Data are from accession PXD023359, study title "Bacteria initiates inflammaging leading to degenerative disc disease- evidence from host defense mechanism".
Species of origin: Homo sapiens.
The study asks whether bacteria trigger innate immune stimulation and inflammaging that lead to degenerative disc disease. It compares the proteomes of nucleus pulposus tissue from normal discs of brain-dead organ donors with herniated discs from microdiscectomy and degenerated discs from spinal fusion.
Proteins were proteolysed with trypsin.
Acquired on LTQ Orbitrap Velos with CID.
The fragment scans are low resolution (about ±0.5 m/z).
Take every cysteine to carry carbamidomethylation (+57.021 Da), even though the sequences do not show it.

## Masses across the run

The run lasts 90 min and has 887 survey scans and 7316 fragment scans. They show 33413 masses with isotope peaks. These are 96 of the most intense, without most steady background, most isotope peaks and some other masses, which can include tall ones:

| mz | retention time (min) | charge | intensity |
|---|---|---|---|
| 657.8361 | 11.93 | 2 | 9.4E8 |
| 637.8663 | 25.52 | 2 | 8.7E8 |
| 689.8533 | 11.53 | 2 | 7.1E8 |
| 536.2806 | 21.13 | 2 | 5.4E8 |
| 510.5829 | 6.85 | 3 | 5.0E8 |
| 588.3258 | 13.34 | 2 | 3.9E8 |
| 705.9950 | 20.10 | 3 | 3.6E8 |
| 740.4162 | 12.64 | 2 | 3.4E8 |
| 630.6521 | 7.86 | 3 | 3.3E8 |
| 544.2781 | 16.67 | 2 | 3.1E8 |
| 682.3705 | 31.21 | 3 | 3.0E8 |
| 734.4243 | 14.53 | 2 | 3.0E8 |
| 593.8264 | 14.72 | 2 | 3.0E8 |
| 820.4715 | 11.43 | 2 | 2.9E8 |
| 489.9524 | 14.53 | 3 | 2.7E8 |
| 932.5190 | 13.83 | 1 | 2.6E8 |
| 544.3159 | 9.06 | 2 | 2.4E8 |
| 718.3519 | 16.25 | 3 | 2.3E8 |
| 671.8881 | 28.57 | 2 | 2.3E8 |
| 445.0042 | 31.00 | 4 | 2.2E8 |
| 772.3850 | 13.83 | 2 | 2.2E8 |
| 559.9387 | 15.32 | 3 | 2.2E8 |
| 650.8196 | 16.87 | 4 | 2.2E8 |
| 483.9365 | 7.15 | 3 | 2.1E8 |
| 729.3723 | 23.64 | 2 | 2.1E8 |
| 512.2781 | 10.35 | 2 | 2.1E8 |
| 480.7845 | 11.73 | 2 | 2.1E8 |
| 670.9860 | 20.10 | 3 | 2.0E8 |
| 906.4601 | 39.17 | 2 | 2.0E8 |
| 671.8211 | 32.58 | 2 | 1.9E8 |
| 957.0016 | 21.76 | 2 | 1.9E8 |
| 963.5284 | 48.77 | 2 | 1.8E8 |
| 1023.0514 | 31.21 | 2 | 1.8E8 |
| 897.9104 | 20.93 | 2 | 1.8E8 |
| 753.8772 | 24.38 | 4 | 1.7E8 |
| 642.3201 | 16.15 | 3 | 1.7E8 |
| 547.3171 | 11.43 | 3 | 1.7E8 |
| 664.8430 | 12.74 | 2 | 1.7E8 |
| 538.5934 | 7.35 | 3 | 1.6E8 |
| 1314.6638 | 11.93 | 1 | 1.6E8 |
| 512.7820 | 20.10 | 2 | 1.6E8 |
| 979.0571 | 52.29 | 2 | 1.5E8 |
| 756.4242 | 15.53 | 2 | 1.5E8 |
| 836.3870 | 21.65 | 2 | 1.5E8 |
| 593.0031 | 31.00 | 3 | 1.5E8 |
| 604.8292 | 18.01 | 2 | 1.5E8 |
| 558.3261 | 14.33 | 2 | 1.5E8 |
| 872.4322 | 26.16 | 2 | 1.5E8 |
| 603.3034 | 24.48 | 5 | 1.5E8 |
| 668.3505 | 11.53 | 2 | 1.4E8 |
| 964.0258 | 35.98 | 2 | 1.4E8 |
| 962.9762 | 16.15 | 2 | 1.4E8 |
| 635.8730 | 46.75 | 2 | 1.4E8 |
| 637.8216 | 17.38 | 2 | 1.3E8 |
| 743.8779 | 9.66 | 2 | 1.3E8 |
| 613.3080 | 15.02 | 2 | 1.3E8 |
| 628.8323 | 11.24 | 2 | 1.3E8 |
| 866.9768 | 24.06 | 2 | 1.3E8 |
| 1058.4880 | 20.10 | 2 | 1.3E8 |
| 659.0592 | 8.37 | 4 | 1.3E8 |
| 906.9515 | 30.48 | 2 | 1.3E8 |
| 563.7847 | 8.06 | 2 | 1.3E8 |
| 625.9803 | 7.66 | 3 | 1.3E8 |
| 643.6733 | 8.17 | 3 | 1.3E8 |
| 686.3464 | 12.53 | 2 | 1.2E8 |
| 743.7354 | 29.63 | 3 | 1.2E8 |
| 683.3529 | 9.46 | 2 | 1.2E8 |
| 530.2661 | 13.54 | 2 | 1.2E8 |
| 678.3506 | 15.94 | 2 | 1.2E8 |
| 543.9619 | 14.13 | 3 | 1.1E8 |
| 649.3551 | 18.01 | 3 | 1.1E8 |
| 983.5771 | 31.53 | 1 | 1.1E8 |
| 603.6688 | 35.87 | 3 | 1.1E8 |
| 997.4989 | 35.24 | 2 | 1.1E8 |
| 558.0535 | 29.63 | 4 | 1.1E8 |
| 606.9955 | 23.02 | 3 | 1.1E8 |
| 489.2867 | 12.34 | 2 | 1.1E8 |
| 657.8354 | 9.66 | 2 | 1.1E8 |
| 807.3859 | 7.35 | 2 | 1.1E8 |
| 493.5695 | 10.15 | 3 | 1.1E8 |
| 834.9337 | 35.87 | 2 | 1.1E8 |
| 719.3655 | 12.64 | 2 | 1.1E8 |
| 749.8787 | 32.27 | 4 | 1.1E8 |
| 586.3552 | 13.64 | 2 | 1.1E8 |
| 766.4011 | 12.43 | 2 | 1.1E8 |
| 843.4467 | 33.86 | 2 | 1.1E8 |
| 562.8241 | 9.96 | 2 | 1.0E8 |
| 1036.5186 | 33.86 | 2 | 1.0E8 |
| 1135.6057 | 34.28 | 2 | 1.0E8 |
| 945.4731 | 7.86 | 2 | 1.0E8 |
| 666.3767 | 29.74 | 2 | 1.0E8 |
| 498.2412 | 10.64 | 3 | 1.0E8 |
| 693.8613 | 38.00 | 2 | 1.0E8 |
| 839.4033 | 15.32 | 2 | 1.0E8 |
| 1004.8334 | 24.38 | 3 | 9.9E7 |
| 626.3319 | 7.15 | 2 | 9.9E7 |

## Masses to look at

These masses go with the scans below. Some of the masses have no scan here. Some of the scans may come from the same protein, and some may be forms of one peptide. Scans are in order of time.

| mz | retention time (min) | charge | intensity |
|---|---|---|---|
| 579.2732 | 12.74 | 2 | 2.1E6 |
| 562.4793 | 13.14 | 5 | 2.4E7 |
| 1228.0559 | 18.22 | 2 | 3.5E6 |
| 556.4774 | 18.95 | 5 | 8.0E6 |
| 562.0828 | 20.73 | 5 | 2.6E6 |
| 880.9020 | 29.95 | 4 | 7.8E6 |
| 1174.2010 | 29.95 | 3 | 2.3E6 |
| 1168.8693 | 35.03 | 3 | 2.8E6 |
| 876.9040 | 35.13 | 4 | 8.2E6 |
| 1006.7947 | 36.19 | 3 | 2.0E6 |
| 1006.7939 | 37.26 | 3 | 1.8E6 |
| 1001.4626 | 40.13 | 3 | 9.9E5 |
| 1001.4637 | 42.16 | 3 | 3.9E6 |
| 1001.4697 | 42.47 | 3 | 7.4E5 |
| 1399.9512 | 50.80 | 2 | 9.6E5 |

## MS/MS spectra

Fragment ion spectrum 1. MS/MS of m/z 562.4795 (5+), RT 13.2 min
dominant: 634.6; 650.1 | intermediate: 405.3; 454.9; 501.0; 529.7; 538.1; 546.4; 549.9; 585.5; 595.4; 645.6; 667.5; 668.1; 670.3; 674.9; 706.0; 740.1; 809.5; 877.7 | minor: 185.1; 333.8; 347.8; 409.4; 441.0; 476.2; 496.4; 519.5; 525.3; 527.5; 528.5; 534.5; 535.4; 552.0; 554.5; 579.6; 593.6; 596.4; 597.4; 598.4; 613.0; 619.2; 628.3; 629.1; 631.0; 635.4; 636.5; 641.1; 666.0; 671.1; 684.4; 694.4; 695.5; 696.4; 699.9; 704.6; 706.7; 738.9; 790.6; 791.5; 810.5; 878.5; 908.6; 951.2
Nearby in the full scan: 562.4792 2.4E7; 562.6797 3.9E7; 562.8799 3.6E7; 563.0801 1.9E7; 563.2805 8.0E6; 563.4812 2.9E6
What it could be: no confident match

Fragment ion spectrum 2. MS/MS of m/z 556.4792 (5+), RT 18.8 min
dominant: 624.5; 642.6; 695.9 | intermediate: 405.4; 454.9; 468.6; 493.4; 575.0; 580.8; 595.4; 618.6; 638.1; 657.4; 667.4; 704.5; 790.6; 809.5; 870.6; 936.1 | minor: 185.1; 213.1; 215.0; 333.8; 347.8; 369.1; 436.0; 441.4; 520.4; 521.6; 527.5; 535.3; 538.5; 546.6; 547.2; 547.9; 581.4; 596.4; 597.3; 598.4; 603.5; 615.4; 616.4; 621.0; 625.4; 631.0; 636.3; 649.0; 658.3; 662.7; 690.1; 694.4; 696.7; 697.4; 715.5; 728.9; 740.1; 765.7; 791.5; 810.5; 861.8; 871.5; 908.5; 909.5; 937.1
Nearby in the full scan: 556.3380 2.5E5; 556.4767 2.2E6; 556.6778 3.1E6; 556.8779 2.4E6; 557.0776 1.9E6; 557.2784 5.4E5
What it could be:
1. LVRPEVDVMCTAFHDNEETFLKK [0.99]
Protein: Albumin (ALB, P02768)
Assignments: y4 = 535.3 | y5 = 636.3 | y11^2 = 704.5 | y12^2 = 740.1 | y13^2 = 790.6 | y14^2 = 870.6 | y14^3 = 580.8 | y15^2 = 936.1 | y15^3 = 624.5 | y16^3 = 657.4 | y17^3 = 695.9 | b2 = 213.1 | b3 = 369.1 | b5 = 595.4 | b6 = 694.4 | b7 = 809.5 | b7^2 = 405.4 | b8 = 908.5 | b8^2 = 454.9 | b5 M+1 = 596.4 | b7 M+1 = 810.5 | b8 M+1 = 909.5

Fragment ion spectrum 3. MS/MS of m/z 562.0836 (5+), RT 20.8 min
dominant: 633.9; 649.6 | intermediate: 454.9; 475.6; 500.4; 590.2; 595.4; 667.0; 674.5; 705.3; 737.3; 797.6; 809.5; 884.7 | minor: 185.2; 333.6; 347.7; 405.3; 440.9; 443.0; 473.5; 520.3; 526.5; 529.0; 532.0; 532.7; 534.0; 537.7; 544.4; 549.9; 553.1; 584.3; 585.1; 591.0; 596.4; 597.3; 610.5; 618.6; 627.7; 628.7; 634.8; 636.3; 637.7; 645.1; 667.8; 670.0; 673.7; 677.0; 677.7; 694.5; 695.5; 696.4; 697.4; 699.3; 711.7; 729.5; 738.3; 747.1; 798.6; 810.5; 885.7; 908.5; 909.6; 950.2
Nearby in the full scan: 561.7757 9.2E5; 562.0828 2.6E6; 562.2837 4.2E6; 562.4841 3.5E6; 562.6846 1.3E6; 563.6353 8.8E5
What it could be: not identified

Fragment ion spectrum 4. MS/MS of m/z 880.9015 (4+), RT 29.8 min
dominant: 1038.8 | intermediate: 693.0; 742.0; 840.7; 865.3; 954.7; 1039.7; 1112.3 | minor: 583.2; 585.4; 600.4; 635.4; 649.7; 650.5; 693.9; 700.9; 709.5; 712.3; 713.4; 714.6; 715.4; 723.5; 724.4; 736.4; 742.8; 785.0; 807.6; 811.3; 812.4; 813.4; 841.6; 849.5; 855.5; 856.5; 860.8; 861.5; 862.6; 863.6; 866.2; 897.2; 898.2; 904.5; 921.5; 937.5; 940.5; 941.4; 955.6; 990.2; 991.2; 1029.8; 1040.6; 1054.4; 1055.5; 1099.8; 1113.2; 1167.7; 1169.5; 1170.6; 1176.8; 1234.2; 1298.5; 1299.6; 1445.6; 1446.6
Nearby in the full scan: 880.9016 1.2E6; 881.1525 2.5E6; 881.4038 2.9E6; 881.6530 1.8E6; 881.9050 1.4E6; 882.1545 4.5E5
What it could be:
1. SHCIAE(+14.02)VENDEM(+15.99)PADLPSLAADFVE(+14.02)SKDVCK [0.15]
2. SHCIAE(+14.02)VENDEM(+15.99)PADLPSLAAD(+14.02)FVESKDVCK [0.10]
3. another sequence or form [0.75]
The peaks do not settle the modification site.
Protein: Albumin (ALB, P02768), if the peptide is right
Assignments under the best match: y15^2 = 840.7 | y16^2 = 897.2 | y17^2 = 954.7 | y18^2 = 990.2 | y19^2 = 1038.8 | y19^3 = 693.0 | y20^2 = 1112.3 | y20^3 = 742.0 | y21^2 = 1176.8 | b6 = 712.3 | b7 = 811.3 | b8 = 940.5 | b9 = 1054.4 | b10 = 1169.5 | b11 = 1298.5 | b12 = 1445.6 | b12^2 = 723.5 | b15^2 = 865.3 | b6 M+1 = 713.4 | b7 M+1 = 812.4 | b8 M+1 = 941.4 | b9 M+1 = 1055.5 | b10 M+1 = 1170.6 | b11 M+1 = 1299.6 | b12 M+1 = 1446.6

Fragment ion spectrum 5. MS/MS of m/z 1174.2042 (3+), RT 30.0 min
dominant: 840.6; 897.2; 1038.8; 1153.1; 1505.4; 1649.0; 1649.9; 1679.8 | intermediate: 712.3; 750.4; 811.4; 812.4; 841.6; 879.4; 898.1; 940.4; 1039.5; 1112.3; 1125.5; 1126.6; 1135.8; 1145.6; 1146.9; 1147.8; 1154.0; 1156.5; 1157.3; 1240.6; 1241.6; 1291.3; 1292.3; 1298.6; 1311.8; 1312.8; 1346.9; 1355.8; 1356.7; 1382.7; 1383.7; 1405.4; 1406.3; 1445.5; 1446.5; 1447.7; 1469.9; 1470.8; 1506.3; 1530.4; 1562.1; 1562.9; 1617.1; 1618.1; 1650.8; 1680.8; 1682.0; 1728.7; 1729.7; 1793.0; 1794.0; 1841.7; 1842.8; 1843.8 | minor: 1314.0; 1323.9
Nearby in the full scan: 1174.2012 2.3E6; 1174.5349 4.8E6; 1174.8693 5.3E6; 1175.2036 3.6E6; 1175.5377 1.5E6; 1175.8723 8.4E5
What it could be: none found

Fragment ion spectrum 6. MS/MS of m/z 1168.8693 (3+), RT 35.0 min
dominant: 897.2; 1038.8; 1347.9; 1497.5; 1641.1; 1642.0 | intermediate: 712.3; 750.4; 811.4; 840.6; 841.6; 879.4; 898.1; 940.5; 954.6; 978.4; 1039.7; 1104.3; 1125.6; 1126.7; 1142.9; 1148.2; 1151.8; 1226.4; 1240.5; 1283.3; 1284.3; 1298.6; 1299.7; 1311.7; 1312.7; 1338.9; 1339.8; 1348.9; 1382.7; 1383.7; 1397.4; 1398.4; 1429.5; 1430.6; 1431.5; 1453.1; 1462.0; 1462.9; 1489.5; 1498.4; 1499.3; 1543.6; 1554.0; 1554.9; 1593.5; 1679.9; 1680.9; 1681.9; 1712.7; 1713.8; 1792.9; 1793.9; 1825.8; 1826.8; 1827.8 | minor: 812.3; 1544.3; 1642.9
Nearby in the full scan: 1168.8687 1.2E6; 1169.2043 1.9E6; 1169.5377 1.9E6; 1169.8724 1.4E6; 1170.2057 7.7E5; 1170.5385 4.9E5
What it could be: unidentified

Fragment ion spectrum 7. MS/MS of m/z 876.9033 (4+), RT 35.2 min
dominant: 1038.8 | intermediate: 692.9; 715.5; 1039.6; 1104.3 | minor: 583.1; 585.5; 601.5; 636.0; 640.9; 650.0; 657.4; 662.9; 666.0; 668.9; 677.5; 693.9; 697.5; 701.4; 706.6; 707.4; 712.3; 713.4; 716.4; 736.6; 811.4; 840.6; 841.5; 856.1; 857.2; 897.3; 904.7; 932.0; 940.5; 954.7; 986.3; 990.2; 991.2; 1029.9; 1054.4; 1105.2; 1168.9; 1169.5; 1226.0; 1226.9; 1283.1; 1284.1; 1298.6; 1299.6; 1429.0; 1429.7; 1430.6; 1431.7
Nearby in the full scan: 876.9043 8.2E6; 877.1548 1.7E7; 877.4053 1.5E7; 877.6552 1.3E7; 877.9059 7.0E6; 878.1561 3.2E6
What it could be:
1. SHCIAE(+14.02)VENDEMPADLPSLAADFVE(+14.02)SKDVCK [0.15]
2. SHCIAE(+14.02)VENDEMPADLPSLAAD(+14.02)FVESKDVCK [0.05]
3. SHCIAE(+14.02)VENDEMPADLPSLAADFVESKD(+14.02)VCK [0.05]
4. another sequence or form [0.75]
The peaks do not settle the modification site.
Protein: Albumin (ALB, P02768), if the peptide is right
Assignments under the best match: y15^2 = 840.6 | y16^2 = 897.3 | y17^2 = 954.7 | y18^2 = 990.2 | y19^2 = 1038.8 | y19^3 = 692.9 | y20^2 = 1104.3 | y20^3 = 736.6 | y21^2 = 1168.9 | b7 = 811.4 | b8 = 940.5 | b10 = 1169.5 | b10^2 = 585.5 | b11 = 1298.6 | b11^2 = 650.0 | b12 = 1429.7 | b12^2 = 715.5 | b11 M+1 = 1299.6 | b12 M+1 = 1430.6

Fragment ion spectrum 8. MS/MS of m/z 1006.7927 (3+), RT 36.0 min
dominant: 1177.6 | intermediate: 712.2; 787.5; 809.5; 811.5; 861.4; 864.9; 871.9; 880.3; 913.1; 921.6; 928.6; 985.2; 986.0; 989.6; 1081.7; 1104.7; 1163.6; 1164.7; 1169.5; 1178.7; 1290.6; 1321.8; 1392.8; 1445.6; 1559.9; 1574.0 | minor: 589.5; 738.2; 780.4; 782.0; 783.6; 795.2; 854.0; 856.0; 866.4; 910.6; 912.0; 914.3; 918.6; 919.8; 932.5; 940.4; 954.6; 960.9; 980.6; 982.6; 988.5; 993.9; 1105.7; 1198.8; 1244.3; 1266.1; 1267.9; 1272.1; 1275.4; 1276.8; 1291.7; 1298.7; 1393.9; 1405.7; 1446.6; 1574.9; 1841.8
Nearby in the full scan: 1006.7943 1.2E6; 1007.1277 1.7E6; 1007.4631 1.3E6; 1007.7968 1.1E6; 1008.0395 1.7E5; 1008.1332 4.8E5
What it could be:
1. SHCIAE(+14.02)VENDEM(+15.99)PADLPSLAADFVE(+14.02)SK [0.75]
2. another sequence or form [0.25]
Protein: Albumin (ALB, P02768), if the peptide is right
Assignments: y7 = 809.5 | y8 = 880.3 | y11 = 1177.6 | y11^2 = 589.5 | y12 = 1290.6 | y13 = 1405.7 | y15 = 1574.0 | y15^2 = 787.5 | y16^2 = 861.4 | y20^2 = 1104.7 | b6 = 712.2 | b7 = 811.5 | b8 = 940.4 | b10 = 1169.5 | b11 = 1298.7 | b12 = 1445.6 | b15^2 = 864.9 | b16 = 1841.8 | b16^2 = 921.6 | b22^2 = 1198.8 | b23^2 = 1272.1 | b24^2 = 1321.8 | b15-H2O^2 = 856.0 | b17-H2O^2 = 960.9 | y11 M+1 = 1178.7 | y12 M+1 = 1291.7 | b12 M+1 = 1446.6 | y15 M+1 = 1574.9

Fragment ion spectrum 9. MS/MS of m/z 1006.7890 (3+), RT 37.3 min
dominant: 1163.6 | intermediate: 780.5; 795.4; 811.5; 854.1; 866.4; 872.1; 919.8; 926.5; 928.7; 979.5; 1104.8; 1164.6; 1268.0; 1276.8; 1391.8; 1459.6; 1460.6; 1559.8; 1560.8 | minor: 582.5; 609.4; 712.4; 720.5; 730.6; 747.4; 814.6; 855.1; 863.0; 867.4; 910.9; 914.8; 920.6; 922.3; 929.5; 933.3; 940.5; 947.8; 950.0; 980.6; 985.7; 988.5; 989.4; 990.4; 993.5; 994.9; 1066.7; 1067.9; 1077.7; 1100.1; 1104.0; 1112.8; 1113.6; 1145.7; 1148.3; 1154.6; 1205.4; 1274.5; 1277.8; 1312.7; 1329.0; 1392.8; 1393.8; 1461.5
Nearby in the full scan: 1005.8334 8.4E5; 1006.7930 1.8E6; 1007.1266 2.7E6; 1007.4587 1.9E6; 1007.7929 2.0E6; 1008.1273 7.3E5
What it could be: unidentified

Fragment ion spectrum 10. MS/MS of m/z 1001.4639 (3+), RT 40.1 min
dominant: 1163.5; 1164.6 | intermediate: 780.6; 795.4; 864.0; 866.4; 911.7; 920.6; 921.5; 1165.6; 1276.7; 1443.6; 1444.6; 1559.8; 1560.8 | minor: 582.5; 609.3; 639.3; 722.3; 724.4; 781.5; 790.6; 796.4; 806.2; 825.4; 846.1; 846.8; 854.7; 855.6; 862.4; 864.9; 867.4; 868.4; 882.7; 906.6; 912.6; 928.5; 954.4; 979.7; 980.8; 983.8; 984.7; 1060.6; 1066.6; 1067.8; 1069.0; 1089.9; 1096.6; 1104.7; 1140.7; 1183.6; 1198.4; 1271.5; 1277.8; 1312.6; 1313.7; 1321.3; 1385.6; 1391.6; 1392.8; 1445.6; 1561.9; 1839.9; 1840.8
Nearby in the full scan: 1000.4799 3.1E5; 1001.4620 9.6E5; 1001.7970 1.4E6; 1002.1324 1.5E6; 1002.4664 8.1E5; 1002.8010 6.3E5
What it could be:
1. SHCIAE(+14.02)VE(+14.02)NDEMPADLPSLAADFVESK [0.70]
2. SHCIAE(+14.02)VEND(+14.02)EMPADLPSLAADFVESK [0.05]
3. another sequence or form [0.25]
The peaks do not settle the modification site.
Protein: Albumin (ALB, P02768), if the peptide is right
Assignments under the best match: y5 = 609.3 | y6 = 724.4 | y7 = 795.4 | y8 = 866.4 | y10 = 1066.6 | y11 = 1163.5 | y11^2 = 582.5 | y12 = 1276.7 | y13 = 1391.6 | y15 = 1559.8 | y15^2 = 780.6 | y16^2 = 846.1 | y20^2 = 1096.6 | b8 = 954.4 | b10 = 1183.6 | b11 = 1312.6 | b12 = 1443.6 | b12^2 = 722.3 | b15^2 = 864.0 | b16 = 1839.9 | b16^2 = 920.6 | b19^2 = 1069.0 | b20^2 = 1104.7 | b16-H2O^2 or b16-NH3^2 = 911.7 | y7 M+1 = 796.4 | y8 M+1 = 867.4 | y11 M+1 = 1164.6 | y12 M+1 = 1277.8 | b11 M+1 = 1313.7 | y13 M+1 = 1392.8 | b12 M+1 = 1444.6 | y15 M+1 = 1560.8 | b16 M+1 = 1840.8

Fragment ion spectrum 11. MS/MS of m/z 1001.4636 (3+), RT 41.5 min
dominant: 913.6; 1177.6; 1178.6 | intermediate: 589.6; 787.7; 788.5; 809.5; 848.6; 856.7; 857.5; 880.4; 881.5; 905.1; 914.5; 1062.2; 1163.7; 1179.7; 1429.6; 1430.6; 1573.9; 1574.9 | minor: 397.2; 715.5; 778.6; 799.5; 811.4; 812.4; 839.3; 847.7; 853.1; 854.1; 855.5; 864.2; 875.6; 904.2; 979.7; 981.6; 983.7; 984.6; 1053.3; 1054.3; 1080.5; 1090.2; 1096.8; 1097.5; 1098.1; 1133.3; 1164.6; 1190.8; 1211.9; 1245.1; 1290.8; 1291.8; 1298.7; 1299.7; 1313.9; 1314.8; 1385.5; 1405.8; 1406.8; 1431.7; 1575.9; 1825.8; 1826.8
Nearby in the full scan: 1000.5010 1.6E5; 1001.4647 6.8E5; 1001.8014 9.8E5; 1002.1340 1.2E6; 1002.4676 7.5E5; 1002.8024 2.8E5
What it could be:
1. SHCIAE(+14.02)VENDEMPADLPSLAADFVE(+14.02)SK [0.55]
2. SHCIAE(+14.02)VENDEMPADLPSLAAD(+14.02)FVESK [0.10]
3. SHCIAEVE(+14.02)NDEMPADLPSLAADFVE(+14.02)SK [0.05]
4. another sequence or form [0.30]
The peaks do not settle the modification site.
Protein: Albumin (ALB, P02768), if the peptide is right
Assignments under the best match: y7 = 809.5 | y8 = 880.4 | y10 = 1080.5 | y11 = 1177.6 | y11^2 = 589.6 | y12 = 1290.8 | y13 = 1405.8 | y15 = 1573.9 | y15^2 = 787.7 | y16^2 = 853.1 | y20^2 = 1096.8 | b7 = 811.4 | b11 = 1298.7 | b12 = 1429.6 | b12^2 = 715.5 | b14^2 = 799.5 | b15^2 = 856.7 | b16 = 1825.8 | b16^2 = 913.6 | b19^2 = 1062.2 | b20^2 = 1097.5 | b22^2 = 1190.8 | b24^2 = 1313.9 | b7 M+1 = 812.4 | y8 M+1 = 881.5 | y11 M+1 = 1178.6 | y12 M+1 = 1291.8 | b11 M+1 = 1299.7 | y13 M+1 = 1406.8 | b12 M+1 = 1430.6 | y15 M+1 = 1574.9 | b16 M+1 = 1826.8

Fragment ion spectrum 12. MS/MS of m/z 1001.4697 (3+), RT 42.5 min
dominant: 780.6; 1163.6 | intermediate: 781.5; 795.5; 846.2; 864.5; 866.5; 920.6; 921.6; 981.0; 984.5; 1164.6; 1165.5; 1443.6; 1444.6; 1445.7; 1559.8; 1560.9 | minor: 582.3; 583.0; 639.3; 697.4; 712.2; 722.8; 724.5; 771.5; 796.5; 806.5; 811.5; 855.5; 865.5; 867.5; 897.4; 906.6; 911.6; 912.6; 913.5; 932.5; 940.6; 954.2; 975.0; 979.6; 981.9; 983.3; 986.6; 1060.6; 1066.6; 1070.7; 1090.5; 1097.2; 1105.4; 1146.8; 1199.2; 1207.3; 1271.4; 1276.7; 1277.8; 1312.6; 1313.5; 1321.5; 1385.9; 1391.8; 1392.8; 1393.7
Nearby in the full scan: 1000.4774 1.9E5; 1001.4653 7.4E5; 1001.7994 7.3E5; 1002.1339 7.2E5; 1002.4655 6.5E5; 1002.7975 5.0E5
What it could be:
1. SHCIAE(+14.02)VENDE(+14.02)MPADLPSLAADFVESK [0.35]
2. SHCIAE(+14.02)VEND(+14.02)EMPADLPSLAADFVESK [0.25]
3. SHCIAE(+14.02)VE(+14.02)NDEMPADLPSLAADFVESK [0.15]
4. another sequence or form [0.25]
The peaks do not settle the modification site.
Protein: Albumin (ALB, P02768), if the peptide is right
Assignments under the best match: y6 = 724.5 | y7 = 795.5 | y8 = 866.5 | y9 = 979.6 | y10 = 1066.6 | y11 = 1163.6 | y11^2 = 582.3 | y12 = 1276.7 | y13 = 1391.8 | y15 = 1559.8 | y15^2 = 780.6 | y16^2 = 846.2 | y18^2 = 975.0 | b6 = 712.2 | b7 = 811.5 | b8 = 940.6 | b11 = 1312.6 | b12 = 1443.6 | b14^2 = 806.5 | b16^2 = 920.6 | y7 M+1 = 796.5 | y8 M+1 = 867.5 | y11 M+1 = 1164.6 | y12 M+1 = 1277.8 | y15 M+1 = 1560.9

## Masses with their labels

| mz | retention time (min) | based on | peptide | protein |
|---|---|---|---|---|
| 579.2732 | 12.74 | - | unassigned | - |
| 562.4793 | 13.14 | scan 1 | unassigned | - |
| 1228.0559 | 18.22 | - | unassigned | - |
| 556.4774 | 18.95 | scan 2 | LVRPEVDVMCTAFHDNEETFLKK | ALB |
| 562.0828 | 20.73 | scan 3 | unassigned | - |
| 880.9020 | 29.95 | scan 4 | SHCIAE(+14.02)VENDEM(+15.99)PADLPSLAADFVE(+14.02)SKDVCK (only a guess) | ALB, if the peptide is right |
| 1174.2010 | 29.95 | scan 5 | unassigned | - |
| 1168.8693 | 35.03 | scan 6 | unassigned | - |
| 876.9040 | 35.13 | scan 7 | SHCIAE(+14.02)VENDEMPADLPSLAADFVE(+14.02)SKDVCK (only a guess) | ALB, if the peptide is right |
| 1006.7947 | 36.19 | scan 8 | SHCIAE(+14.02)VENDEM(+15.99)PADLPSLAADFVE(+14.02)SK (uncertain) | ALB, if the peptide is right |
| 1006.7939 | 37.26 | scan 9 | unassigned | - |
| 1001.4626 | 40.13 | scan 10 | SHCIAE(+14.02)VE(+14.02)NDEMPADLPSLAADFVESK (uncertain) | ALB, if the peptide is right |
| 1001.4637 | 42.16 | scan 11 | SHCIAE(+14.02)VENDEMPADLPSLAADFVE(+14.02)SK (uncertain) | ALB, if the peptide is right |
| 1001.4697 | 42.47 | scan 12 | SHCIAE(+14.02)VENDE(+14.02)MPADLPSLAADFVESK (only a guess) | ALB, if the peptide is right |
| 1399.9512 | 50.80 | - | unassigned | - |